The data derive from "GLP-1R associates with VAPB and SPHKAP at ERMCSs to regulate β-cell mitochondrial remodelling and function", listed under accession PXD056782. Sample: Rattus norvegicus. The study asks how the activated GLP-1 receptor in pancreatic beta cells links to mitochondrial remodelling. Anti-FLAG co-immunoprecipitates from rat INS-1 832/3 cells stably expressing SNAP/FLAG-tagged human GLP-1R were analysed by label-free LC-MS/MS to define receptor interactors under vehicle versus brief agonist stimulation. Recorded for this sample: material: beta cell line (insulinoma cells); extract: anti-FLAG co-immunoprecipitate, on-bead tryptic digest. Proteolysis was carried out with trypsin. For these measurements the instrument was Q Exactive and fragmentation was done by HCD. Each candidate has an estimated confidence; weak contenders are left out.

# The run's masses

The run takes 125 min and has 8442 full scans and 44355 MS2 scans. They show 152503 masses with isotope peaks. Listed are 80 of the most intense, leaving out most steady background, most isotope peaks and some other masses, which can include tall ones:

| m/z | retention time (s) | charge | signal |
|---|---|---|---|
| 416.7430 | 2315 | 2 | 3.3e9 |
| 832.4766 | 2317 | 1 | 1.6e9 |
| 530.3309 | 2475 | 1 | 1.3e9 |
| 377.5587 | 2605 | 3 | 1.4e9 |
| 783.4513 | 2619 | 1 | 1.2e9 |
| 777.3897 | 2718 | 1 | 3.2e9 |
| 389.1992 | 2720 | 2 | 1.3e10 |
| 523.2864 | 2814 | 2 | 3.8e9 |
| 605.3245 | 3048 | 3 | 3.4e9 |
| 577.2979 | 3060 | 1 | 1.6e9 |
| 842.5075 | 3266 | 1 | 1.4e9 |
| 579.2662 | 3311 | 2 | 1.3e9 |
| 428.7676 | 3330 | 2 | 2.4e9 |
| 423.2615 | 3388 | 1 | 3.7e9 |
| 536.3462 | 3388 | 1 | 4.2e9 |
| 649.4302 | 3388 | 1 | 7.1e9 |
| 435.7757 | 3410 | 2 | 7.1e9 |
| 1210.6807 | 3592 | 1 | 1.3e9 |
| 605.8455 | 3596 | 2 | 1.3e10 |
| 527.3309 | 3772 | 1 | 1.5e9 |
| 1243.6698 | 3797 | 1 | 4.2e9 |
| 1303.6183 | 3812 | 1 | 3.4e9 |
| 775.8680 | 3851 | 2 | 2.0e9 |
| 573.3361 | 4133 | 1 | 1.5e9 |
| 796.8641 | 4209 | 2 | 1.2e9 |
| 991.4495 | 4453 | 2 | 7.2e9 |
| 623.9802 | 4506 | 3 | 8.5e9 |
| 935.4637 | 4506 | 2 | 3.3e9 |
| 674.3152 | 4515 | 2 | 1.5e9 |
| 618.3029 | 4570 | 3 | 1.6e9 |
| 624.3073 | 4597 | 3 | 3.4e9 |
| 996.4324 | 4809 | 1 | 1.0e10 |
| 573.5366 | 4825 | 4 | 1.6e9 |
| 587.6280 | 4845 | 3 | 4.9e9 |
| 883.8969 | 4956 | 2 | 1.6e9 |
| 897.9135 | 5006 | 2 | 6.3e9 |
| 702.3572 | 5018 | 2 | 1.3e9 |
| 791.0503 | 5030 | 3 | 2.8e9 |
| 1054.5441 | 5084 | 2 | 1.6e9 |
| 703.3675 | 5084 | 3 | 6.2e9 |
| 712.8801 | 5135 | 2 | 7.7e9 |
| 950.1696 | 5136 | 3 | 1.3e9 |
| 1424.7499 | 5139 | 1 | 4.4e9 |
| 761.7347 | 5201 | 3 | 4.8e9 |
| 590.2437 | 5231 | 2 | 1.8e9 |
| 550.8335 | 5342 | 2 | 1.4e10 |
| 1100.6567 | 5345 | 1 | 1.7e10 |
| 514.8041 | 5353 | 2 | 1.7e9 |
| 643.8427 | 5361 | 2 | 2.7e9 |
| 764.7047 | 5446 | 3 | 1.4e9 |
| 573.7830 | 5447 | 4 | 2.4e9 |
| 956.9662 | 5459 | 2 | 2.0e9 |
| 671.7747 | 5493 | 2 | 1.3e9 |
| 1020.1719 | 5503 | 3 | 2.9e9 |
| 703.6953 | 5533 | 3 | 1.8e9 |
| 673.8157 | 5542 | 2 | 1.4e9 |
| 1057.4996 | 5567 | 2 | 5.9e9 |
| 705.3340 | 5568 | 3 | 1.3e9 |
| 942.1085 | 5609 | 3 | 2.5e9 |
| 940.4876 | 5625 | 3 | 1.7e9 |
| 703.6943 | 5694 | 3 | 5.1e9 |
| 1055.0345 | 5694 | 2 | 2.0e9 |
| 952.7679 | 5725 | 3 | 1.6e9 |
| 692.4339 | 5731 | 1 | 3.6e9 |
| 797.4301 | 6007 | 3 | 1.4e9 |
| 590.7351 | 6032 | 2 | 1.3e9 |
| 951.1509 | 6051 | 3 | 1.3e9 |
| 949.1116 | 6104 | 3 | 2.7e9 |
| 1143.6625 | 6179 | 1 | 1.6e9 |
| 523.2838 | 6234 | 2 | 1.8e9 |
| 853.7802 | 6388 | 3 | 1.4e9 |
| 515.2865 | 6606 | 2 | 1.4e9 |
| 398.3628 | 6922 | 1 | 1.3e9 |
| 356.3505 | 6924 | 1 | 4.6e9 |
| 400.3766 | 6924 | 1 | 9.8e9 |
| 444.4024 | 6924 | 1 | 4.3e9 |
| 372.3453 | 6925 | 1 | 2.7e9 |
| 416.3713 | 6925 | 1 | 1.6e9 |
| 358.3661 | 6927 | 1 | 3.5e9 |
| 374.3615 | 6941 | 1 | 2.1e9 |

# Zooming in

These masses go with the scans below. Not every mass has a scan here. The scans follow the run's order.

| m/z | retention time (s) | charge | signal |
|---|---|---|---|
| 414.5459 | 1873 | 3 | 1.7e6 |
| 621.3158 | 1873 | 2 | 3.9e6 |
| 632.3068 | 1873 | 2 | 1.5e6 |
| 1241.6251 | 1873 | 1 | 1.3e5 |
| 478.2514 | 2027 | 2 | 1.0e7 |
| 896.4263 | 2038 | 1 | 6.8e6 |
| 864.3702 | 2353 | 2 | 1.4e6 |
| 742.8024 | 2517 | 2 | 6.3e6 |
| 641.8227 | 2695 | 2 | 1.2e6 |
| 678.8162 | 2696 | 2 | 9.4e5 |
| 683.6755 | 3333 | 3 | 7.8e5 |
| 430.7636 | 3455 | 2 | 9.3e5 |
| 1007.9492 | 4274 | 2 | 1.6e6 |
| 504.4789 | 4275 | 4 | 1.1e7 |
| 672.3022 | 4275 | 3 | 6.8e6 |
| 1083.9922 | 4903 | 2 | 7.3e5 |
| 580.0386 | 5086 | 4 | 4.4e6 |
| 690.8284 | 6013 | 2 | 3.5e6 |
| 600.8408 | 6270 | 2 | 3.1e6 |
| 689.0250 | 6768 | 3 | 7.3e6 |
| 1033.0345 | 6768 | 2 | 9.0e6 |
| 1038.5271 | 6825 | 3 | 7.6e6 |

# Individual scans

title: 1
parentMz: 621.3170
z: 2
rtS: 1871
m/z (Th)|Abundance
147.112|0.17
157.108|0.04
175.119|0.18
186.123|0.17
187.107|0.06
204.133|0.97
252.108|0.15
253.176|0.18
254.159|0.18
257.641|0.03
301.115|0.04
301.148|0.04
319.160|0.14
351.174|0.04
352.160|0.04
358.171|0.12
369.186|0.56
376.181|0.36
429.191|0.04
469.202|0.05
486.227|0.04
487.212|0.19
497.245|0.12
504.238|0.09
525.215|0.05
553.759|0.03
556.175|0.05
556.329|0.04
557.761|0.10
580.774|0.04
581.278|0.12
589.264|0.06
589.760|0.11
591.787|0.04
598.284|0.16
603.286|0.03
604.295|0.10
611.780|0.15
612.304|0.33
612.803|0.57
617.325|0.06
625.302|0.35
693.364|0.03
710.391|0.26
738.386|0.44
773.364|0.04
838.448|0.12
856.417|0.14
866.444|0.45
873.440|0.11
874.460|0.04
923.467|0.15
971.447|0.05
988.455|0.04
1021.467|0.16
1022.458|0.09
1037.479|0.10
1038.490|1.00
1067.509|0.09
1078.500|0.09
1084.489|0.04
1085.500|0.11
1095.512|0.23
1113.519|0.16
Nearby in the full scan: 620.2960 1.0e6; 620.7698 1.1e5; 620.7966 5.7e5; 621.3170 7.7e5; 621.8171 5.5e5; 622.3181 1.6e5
Marked peaks: 147.112 y1; 204.133 y2; 319.160 y3; 376.181 y4; 504.238 y5; 617.325 y6; 873.440 y8; 988.455 y9; 254.159 b2; 369.186 b3; 497.245 b4; 625.302 b5; 738.386 b6; 866.444 b7; 923.467 b8; 1038.490 b9; 1095.512 b10; 186.123 y2-H2O; 187.107 y2-NH3; 301.148 y3-H2O; 358.171 y4-H2O; 486.227 y5-H2O; 487.212 y5-NH3; 856.417 y8-NH3; 971.447 y9-NH3; 1067.509 y10-H2O; 351.174 b3-H2O; 352.160 b3-NH3; 1021.467 b9-NH3; 710.391 a6; 838.448 a7; 612.304 p-H2O++; 612.803 p-NH3++; 301.115 internal QGD; 469.202 internal PDQQ
First choice: RPDQQLQGDGK
Chance of being right: 99%
Could also be: nothing close

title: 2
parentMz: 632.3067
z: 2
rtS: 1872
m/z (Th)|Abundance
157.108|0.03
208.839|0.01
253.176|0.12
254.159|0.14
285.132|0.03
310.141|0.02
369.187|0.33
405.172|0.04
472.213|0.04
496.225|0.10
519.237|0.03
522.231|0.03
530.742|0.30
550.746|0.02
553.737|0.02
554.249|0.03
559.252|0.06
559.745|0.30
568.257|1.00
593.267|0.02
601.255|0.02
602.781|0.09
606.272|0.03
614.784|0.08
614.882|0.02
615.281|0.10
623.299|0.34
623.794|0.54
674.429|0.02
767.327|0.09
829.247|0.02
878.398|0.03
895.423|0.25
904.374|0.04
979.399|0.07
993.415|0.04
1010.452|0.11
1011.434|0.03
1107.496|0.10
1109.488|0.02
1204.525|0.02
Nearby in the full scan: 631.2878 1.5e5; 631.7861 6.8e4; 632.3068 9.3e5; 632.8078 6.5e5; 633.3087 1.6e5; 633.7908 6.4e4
Compared with scan 1, the neutral mass is about 21.98 Da heavier. The peaks in common include that scan's b2 and b3. Shifted by that mass: scan 1's y8 to 895.423, y9 to 1010.452.
Marked peaks: 895.423 y8; 1010.452 y9; 1107.496 y10; 554.249 y10++; 254.159 b2; 369.187 b3; 530.742 b9++; 559.252 b10++; 878.398 y8-NH3; 993.415 y9-NH3; 522.231 b9-NH3++; 550.746 b10-NH3++; 623.299 p-H2O++; 623.794 p-NH3++
First choice: RPDQQLQGDGK, carrying a sodium ion in place of a proton (+21.982 Da) at an undetermined site
Chance of being right: 90%
Could also be: nothing close

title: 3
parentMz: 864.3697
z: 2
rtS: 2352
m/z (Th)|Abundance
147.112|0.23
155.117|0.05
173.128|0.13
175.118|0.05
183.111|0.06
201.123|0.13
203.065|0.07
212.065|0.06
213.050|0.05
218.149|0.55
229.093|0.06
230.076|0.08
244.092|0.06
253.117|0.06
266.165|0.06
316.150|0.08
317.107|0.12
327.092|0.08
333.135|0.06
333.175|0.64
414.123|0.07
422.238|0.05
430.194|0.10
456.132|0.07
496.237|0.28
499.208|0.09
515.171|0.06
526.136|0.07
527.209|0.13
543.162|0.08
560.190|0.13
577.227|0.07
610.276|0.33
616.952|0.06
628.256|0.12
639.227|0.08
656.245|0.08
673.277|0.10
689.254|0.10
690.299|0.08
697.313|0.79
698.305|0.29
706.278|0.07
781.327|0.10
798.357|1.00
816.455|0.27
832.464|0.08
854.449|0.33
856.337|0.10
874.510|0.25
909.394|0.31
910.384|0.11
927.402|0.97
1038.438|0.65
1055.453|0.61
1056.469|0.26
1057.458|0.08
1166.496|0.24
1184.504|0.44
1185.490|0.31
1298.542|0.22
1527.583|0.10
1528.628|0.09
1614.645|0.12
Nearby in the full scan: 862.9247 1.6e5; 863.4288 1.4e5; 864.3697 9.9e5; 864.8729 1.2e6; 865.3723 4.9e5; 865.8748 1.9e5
Marked peaks: 147.112 y1; 218.149 y2; 333.175 y3; 496.237 y4; 610.276 y5; 697.313 y6; 798.357 y7; 927.402 y8; 1055.453 y9; 1184.504 y10; 1298.542 y11; 1614.645 y14; 201.123 b2; 316.150 b3; 430.194 b4; 673.277 b6; 781.327 y7-NH3; 909.394 y8-H2O; 910.384 y8-NH3; 1038.438 y9-NH3; 1166.496 y10-H2O; 183.111 b2-H2O; 527.209 b5-NH3; 656.245 b6-NH3; 173.128 a2; 203.065 internal SD; 229.093 internal NN; 230.076 internal DN; 244.092 internal NE; 317.107 internal SDN
First choice: ISDNNEQETSNYDAK
Chance of being right: 99%
Could also be: nothing close

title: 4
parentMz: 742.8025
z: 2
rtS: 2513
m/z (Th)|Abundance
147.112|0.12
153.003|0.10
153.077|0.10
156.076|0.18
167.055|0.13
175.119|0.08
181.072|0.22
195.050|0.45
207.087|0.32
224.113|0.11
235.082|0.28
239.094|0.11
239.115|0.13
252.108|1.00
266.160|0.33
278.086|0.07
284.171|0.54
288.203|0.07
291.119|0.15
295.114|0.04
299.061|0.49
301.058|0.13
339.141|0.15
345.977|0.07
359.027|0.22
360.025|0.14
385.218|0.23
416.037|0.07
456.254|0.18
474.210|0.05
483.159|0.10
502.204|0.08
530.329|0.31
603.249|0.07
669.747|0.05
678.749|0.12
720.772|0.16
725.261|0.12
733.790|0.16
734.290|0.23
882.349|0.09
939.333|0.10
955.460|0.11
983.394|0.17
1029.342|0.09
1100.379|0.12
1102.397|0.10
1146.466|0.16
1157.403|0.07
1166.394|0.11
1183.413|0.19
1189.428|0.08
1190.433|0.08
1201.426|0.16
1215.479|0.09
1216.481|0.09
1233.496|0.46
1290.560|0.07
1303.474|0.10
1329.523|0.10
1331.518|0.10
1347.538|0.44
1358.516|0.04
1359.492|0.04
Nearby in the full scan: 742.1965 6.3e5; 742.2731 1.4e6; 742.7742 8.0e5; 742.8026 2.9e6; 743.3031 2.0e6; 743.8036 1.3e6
Marked peaks: nothing assigned
First choice: unassigned

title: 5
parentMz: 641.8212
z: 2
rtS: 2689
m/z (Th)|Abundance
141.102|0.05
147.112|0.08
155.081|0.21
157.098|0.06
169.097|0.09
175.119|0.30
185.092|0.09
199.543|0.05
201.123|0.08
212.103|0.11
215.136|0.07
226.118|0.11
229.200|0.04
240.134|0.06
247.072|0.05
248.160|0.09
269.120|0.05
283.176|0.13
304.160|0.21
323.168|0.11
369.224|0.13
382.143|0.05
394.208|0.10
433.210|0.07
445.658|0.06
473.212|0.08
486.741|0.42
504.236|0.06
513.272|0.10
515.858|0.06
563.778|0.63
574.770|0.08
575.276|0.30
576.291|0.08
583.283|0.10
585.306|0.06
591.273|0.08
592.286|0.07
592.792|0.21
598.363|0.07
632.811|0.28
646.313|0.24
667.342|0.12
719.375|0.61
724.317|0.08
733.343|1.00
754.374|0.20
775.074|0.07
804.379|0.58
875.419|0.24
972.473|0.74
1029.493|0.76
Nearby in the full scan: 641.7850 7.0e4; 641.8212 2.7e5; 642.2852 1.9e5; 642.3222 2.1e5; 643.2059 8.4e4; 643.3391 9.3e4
Marked peaks: 175.119 y1; 304.160 y2; 433.210 y3; 504.236 y4; 575.276 y5; 646.313 y6; 733.343 y7; 804.379 y8; 875.419 y9; 972.473 y10; 486.741 y10++; 1029.493 y11; 563.778 y12++; 592.286 y13++; 157.098 b2; 583.283 y13-H2O++; 632.811 p-H2O++; 141.102 internal PA-CO; 155.081 internal GP; 169.097 internal PA; 212.103 internal GPG; 226.118 internal GPA; 240.134 internal PAA; 323.168 internal PGPA; 394.208 internal PGPAA
First choice: VGPGPAASAAAEER
Chance of being right: 99%
Could also be: nothing close

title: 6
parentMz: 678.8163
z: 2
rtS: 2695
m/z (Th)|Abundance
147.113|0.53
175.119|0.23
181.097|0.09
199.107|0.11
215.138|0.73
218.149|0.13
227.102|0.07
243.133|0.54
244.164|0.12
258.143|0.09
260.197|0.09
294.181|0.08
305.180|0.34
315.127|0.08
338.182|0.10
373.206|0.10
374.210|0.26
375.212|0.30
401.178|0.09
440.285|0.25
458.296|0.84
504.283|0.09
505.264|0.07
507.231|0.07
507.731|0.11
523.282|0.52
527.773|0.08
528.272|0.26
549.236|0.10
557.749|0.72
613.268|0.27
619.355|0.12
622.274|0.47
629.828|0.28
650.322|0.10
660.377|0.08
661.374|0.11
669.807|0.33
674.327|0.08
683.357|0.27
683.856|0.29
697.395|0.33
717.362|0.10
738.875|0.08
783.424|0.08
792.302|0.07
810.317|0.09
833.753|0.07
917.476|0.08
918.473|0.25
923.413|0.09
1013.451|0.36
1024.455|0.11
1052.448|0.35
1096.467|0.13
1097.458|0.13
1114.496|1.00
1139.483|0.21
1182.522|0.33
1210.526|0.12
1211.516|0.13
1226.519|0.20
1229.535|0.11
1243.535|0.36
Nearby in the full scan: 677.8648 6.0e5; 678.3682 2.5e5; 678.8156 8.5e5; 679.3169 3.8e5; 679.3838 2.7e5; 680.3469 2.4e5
Marked peaks: 147.113 y1; 218.149 y2; 305.180 y3; 1013.451 y9; 507.231 y9++; 1114.496 y10; 557.749 y10++; 1243.535 y11; 622.274 y11++; 243.133 b2; 810.317 b7; 923.413 b8; 1052.448 b9; 1139.483 b10; 1210.526 b11; 1097.458 y10-NH3; 549.236 y10-NH3++; 1226.519 y11-NH3; 613.268 y11-H2O++; 792.302 b7-H2O; 215.138 a2; 1024.455 a9; 1182.522 a11; 669.807 p-H2O++
First choice: IETNENSLESAK with a sodium ion in place of a proton (+21.982 Da); the site is not settled
Chance of being right: 90%
Could also be: nothing close

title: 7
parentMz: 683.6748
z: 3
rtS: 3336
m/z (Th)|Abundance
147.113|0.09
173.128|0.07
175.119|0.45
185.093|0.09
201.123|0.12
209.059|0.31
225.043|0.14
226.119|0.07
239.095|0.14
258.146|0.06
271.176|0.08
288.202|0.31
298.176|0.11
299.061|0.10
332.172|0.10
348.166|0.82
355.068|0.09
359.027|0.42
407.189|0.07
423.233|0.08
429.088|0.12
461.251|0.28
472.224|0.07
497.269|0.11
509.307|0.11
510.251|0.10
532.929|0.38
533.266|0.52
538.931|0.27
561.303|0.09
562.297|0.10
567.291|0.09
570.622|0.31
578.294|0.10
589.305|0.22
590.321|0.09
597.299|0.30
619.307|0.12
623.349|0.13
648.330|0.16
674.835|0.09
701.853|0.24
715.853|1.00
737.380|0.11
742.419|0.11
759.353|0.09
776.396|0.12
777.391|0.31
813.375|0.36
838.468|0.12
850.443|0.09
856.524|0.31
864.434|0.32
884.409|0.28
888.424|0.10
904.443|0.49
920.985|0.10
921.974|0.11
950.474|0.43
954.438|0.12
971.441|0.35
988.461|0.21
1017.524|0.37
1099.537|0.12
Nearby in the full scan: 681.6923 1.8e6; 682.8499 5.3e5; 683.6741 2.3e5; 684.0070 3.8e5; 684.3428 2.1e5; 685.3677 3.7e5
Marked peaks: 209.059 y2; 619.307 y6; 950.474 y9; 597.299 b5; 813.375 b7; 407.189 b7++; 884.409 b8; 971.441 b9; 1099.537 b10; 715.853 b13++; 864.434 b16++; 920.985 b17++; 674.835 y13-NH3++; 201.123 a2; 298.176 internal PSL; 332.172 internal PPH
First choice: VERPDSEASKPPHPSLLSC
Chance of being right: 90%
Could also be: nothing close

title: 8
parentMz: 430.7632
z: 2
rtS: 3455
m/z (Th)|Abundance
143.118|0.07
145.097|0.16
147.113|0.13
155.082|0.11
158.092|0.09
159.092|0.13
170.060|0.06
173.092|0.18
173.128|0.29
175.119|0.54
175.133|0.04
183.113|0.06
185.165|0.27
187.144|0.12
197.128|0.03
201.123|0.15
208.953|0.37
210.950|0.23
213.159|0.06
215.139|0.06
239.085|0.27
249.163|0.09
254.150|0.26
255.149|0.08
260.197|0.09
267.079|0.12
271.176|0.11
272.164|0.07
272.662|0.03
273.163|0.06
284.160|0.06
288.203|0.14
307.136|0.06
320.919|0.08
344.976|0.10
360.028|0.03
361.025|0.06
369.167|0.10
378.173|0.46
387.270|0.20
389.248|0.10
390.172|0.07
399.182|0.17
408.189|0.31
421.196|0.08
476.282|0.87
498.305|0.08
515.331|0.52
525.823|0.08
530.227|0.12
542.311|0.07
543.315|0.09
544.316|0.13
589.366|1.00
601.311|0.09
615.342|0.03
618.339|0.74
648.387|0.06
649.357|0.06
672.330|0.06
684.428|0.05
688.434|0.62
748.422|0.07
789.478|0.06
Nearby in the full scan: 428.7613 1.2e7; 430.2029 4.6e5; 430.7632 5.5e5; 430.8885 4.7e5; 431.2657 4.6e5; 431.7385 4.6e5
Marked peaks: 175.119 y1; 288.203 y2; 389.248 y3; 476.282 y4; 589.366 y5; 688.434 y6; 789.478 y7; 173.092 b2; 158.092 y1-NH3; 271.176 y2-NH3; 155.082 b2-H2O; 254.150 b3-H2O; 145.097 a2
First choice: ATVLSTLR
Chance of being right: 99%
Could also be: nothing close

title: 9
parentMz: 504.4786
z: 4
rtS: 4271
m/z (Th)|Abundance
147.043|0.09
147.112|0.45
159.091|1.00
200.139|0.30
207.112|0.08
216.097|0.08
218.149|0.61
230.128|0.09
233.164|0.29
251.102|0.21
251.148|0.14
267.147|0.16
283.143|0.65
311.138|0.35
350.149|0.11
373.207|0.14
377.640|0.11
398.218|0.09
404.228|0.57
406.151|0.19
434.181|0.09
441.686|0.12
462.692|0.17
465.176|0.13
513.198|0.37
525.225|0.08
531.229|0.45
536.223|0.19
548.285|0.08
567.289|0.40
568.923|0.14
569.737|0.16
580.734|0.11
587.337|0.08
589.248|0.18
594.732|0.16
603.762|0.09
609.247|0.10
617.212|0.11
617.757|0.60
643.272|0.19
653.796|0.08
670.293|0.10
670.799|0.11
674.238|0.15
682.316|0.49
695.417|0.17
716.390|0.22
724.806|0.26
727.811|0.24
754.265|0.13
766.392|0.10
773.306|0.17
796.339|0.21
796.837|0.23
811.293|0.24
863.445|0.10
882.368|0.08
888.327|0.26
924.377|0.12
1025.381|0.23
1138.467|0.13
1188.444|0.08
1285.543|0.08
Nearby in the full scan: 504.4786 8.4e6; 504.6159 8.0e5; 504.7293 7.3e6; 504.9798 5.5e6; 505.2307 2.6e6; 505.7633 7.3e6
Marked peaks: 147.112 y1; 218.149 y2; 404.228 y3; 567.289 y4; 682.316 y5; 670.293 y11++; 727.811 y12++; 796.339 y13++; 531.229 y13+++; 568.923 y14+++; 311.138 b2; 589.248 b9++; 617.757 b10++; 724.806 b12++; 200.139 y2-H2O; 580.734 b9-NH3++; 609.247 b10-NH3++; 283.143 a2; 251.148 internal LH; 350.149 internal YW; 398.218 internal FLH; 465.176 internal DYW; 159.091 imm(W); 670.799 y11++ iso1; 796.837 y13++ iso1
First choice: YFLHDDRDDGVDYWAK
Chance of being right: 99%
Could also be: nothing close

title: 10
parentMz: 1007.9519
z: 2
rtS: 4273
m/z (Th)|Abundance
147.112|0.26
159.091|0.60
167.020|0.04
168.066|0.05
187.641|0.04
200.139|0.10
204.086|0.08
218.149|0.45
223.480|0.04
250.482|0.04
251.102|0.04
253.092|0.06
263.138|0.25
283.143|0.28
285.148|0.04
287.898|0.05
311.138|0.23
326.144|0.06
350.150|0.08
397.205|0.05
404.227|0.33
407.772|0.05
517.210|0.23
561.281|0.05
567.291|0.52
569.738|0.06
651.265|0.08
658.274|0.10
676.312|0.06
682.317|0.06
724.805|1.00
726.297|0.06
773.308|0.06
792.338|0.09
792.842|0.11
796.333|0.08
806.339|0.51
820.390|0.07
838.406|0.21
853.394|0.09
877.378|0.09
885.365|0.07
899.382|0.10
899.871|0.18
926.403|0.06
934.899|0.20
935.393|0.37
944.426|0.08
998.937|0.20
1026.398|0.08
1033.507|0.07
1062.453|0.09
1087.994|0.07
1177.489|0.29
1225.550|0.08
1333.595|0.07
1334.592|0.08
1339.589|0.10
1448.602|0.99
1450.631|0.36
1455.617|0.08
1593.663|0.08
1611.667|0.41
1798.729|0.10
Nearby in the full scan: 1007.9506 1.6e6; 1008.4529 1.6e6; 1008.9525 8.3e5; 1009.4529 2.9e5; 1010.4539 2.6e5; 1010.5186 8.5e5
The same neutral mass as scan 9, at another charge and at about the same time. The peaks in common include scan 9's b2, b12++, y1, y2, y3, y4, y5 and y13++.
Marked peaks: 147.112 y1; 218.149 y2; 404.227 y3; 567.291 y4; 682.317 y5; 838.406 y7; 1339.589 y11; 796.333 y13++; 311.138 b2; 561.281 b4; 676.312 b5; 1062.453 b8; 1177.489 b9; 1448.602 b12; 724.805 b12++; 1611.667 b13; 806.339 b13++; 899.382 b14++; 934.899 b15++; 200.139 y2-H2O; 820.390 y7-H2O; 1593.663 b13-H2O; 283.143 a2; 998.937 p-H2O++; 253.092 internal HD; 350.150 internal YW; 159.091 imm(W); 935.393 b15++ iso1
First choice: YFLHDDRDDGVDYWAK
Chance of being right: 99%
Could also be: nothing close

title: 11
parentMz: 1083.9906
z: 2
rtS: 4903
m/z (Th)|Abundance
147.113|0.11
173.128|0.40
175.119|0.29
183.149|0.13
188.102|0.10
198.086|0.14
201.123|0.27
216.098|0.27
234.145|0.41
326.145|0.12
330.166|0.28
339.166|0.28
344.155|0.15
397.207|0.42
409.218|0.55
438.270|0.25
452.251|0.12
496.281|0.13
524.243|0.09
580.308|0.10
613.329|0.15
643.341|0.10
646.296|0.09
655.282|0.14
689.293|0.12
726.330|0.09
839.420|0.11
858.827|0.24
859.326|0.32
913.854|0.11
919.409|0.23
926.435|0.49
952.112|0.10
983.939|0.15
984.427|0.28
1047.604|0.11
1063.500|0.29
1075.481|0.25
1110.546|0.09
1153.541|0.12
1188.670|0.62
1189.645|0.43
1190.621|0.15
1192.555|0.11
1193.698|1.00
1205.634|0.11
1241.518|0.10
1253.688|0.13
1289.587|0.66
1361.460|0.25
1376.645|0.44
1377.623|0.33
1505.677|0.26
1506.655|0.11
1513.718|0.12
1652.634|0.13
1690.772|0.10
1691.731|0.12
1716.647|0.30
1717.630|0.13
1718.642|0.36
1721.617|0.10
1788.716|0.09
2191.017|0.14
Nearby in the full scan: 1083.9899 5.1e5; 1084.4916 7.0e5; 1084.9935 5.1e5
Marked peaks: 175.119 y1; 409.218 y3; 524.243 y4; 655.282 y5; 726.330 y6; 839.420 y7; 926.435 y8; 1063.500 y9; 1192.555 y10; 1289.587 y11; 1376.645 y12; 1505.677 y13; 1690.772 y15; 919.409 y16++; 983.939 y17++; 201.123 b2; 330.166 b3; 173.128 a2; 1075.481 p-NH3++
First choice: SIEFGQESPEHSLAMDFSR
Chance of being right: 99%
Could also be: nothing close

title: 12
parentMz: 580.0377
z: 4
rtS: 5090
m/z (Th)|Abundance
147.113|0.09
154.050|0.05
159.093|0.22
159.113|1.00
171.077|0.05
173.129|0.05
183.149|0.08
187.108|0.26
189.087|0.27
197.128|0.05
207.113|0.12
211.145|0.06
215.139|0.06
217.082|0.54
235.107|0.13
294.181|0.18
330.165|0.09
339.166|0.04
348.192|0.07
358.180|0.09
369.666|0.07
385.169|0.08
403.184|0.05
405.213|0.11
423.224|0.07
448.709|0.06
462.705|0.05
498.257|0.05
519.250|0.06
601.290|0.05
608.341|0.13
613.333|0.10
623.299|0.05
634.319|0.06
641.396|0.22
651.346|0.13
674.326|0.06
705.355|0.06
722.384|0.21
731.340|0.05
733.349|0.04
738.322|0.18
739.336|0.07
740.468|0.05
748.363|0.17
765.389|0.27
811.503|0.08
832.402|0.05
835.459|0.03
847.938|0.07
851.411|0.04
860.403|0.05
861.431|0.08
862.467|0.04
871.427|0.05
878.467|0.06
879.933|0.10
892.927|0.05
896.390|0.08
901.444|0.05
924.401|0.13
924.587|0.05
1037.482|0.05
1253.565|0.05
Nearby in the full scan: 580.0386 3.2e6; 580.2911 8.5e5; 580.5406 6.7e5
Marked peaks: 147.113 y1; 294.181 y2; 423.224 y3; 651.346 y5; 765.389 y6; 878.467 y7; 901.444 y14++; 601.290 y14+++; 187.108 b2; 403.184 b4; 405.213 y3-H2O; 634.319 y5-NH3; 748.363 y6-NH3; 892.927 y14-NH3++; 385.169 b4-H2O; 498.257 b5-H2O; 159.113 a2; 183.149 internal LP-CO; 189.087 internal SE-CO; 211.145 internal LP; 217.082 internal SE; 330.165 internal SEL; 358.180 internal PIM[Oxidation]; 623.299 internal PIM[Oxidation]HQ; 738.322 internal PIM[Oxidation]HQD; 159.093 imm(W)
First choice: SVSELPIM[Oxidation]HQDWLNGK[Carbamyl]EFK
Chance of being right: 70%
Could also be: SVSELPIMHQDW[Oxidation]LNGK[Carbamyl]EFK, 10%

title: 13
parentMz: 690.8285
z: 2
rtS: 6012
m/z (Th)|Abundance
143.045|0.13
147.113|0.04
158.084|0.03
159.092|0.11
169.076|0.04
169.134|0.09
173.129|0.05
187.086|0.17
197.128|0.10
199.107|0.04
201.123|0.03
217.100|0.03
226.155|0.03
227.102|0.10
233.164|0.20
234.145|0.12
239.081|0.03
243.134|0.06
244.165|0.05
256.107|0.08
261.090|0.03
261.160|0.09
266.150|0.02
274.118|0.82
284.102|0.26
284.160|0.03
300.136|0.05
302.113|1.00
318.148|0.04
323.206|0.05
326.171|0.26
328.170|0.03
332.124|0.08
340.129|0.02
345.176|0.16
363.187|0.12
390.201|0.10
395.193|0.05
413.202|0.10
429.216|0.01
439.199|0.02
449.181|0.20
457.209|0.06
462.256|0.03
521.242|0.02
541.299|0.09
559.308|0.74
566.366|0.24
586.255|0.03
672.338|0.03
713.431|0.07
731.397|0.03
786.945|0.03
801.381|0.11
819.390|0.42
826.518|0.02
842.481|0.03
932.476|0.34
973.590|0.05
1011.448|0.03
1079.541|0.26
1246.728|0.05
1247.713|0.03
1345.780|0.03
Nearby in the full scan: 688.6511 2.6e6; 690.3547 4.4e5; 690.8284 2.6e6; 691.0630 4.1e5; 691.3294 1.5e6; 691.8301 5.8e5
Marked peaks: 147.113 y1; 234.145 y2; 363.187 y3; 462.256 y4; 559.308 y5; 819.390 y7; 932.476 y8; 1079.541 y9; 302.113 b2; 449.181 b3; 345.176 y3-H2O; 541.299 y5-H2O; 672.338 y6-H2O; 801.381 y7-H2O; 284.102 b2-H2O; 274.118 a2; 169.134 internal PV-CO; 197.128 internal PV; 233.164 internal FI-CO; 243.134 internal IE; 261.090 internal EM; 261.160 internal FI; 326.171 internal PVE; 328.170 internal MPV; 390.201 internal FIE; 413.202 internal PVES; 457.209 internal EMPV; 521.242 internal FIEM; 159.092 imm(W)
First choice: DWFIEMPVESK
Chance of being right: 99%
Could also be: nothing close

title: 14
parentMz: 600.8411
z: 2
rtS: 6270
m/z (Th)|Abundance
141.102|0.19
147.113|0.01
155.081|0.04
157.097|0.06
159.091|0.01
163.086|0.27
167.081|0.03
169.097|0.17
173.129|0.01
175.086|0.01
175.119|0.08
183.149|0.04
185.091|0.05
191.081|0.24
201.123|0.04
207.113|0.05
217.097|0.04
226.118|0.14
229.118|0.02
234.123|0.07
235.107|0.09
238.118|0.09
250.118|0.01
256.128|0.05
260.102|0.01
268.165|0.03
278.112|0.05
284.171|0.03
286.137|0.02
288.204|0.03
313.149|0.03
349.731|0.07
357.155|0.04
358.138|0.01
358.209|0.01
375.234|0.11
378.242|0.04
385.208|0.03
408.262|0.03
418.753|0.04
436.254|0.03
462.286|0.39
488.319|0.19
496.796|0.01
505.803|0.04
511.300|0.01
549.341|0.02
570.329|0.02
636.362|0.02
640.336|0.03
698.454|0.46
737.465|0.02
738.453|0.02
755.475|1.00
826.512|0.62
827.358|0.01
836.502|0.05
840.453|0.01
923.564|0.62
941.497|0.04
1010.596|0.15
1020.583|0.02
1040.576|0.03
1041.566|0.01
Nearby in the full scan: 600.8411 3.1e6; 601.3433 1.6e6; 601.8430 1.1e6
Marked peaks: 175.119 y1; 288.204 y2; 375.234 y3; 488.319 y4; 698.454 y6; 349.731 y6++; 755.475 y7; 378.242 y7++; 826.512 y8; 923.564 y9; 462.286 y9++; 1010.596 y10; 505.803 y10++; 191.081 b1; 278.112 b2; 358.209 y3-NH3; 737.465 y7-H2O; 738.453 y7-NH3; 496.796 y10-H2O++; 260.102 b2-H2O; 357.155 b3-H2O; 163.086 a1; 250.118 a2; 141.102 internal PA-CO; 155.081 internal GP; 157.097 internal SP-CO; 167.081 internal SP-H2O; 169.097 internal PA; 173.129 internal LS-CO; 185.091 internal SP; 201.123 internal LS; 226.118 internal PAG; 238.118 internal SPA-H2O; 256.128 internal SPA; 268.165 internal GPI; 313.149 internal SPAG; 436.254 internal PAGPI; 549.341 internal PAGPIL
First choice: [Carbamyl]-FSPAGPILSIR
Chance of being right: 85%
Could also be: nothing close

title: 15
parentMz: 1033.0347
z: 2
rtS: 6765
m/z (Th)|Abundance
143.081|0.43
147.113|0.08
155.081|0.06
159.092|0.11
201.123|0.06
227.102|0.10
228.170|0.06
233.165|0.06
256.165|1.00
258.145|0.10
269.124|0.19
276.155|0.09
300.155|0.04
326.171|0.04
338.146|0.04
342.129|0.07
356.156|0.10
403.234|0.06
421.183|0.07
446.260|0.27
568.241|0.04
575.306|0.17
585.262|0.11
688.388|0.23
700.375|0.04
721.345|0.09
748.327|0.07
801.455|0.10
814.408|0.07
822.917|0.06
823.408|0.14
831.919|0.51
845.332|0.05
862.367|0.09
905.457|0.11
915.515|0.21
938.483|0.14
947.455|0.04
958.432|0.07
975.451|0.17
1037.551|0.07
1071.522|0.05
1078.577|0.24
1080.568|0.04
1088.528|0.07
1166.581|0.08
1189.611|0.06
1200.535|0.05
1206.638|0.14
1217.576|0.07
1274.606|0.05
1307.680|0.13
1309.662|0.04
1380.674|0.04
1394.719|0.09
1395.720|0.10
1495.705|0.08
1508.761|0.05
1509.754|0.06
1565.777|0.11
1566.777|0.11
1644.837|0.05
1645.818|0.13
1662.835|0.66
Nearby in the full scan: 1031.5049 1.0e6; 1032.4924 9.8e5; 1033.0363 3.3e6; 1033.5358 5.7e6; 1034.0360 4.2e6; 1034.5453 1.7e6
Marked peaks: 147.113 y1; 276.155 y2; 446.260 y4; 575.306 y5; 688.388 y6; 915.515 y8; 1078.577 y9; 1206.638 y10; 1307.680 y11; 1394.719 y12; 1508.761 y13; 1565.777 y14; 1662.835 y15; 831.919 y15++; 905.457 y16++; 143.081 b1; 256.165 b2; 403.234 b3; 258.145 y2-H2O; 1189.611 y10-NH3; 1644.837 y15-H2O; 1645.818 y15-NH3; 822.917 y15-H2O++; 823.408 y15-NH3++; 228.170 a2; 155.081 internal PG; 269.124 internal PGN; 300.155 internal LEG; 356.156 internal PGNS; 585.262 internal PGNSTQ; 1395.720 y12 iso1; 1509.754 y13 iso1; 1566.777 y14 iso1
First choice: [Carbamyl]-VLFPGNSTQYNILEGLEK
Chance of being right: 85%
Could also be: nothing close

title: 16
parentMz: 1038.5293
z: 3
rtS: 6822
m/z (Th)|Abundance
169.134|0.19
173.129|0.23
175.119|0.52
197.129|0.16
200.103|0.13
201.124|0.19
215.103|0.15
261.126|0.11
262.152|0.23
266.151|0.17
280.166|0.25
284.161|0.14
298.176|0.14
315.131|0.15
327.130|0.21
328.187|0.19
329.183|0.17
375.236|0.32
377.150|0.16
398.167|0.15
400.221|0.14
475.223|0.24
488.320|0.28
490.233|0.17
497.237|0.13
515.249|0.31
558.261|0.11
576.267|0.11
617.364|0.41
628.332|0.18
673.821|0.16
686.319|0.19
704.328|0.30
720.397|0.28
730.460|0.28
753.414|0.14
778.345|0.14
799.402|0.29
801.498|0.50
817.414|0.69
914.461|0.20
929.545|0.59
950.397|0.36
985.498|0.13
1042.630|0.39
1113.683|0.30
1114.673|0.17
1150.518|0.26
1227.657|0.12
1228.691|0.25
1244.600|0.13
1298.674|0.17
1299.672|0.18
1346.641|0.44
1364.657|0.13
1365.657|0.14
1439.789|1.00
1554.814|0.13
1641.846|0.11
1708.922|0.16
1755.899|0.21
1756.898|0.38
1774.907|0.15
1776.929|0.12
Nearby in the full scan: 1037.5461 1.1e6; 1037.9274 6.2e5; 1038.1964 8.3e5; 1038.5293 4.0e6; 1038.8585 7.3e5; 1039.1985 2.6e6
Marked peaks: 175.119 y1; 262.152 y2; 375.236 y3; 488.320 y4; 617.364 y5; 929.545 y8; 1042.630 y9; 1228.691 y11; 1439.789 y13; 720.397 y13++; 1554.814 y14; 1641.846 y15; 1755.899 y16; 1299.672 y24++; 201.124 b2; 329.183 b3; 400.221 b4; 515.249 b5; 628.332 b6; 914.461 b9; 985.498 b10; 1244.600 b12; 497.237 b5-H2O; 173.129 a2; 200.103 internal QA; 315.131 internal QAD; 327.130 internal DPN; 398.167 internal PNDA; 1756.898 y16 iso1
First choice: SLQADISQAAQMINSDPNDALQALEILSR via the M+1 peak
Chance of being right: 98%
Could also be: nothing close

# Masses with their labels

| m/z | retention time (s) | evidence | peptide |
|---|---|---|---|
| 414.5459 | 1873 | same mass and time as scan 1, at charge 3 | RPDQQLQGDGK |
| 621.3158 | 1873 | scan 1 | RPDQQLQGDGK |
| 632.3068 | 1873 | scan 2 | RPDQQLQGDGK with a sodium ion in place of a proton (+21.982 Da) (unlocalised) |
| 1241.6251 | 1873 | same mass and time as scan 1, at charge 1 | RPDQQLQGDGK |
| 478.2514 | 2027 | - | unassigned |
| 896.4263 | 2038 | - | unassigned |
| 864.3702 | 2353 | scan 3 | ISDNNEQETSNYDAK |
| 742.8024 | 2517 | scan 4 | unassigned |
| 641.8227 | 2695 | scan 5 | VGPGPAASAAAEER |
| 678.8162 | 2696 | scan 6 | IETNENSLESAK + a sodium ion in place of a proton (+21.982 Da) (site open) |
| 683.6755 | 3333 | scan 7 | VERPDSEASKPPHPSLLSC |
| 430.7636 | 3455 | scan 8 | ATVLSTLR |
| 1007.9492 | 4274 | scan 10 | YFLHDDRDDGVDYWAK |
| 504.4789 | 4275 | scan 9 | YFLHDDRDDGVDYWAK |
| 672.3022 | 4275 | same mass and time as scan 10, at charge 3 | YFLHDDRDDGVDYWAK |
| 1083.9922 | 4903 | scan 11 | SIEFGQESPEHSLAMDFSR |
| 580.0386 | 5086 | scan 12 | SVSELPIM[Oxidation]HQDWLNGK[Carbamyl]EFK (uncertain) |
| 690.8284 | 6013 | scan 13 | DWFIEMPVESK |
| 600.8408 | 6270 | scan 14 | [Carbamyl]-FSPAGPILSIR |
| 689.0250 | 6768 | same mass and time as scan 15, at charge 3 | [Carbamyl]-VLFPGNSTQYNILEGLEK |
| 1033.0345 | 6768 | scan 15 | [Carbamyl]-VLFPGNSTQYNILEGLEK |
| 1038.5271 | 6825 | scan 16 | SLQADISQAAQMINSDPNDALQALEILSR via the M+1 peak |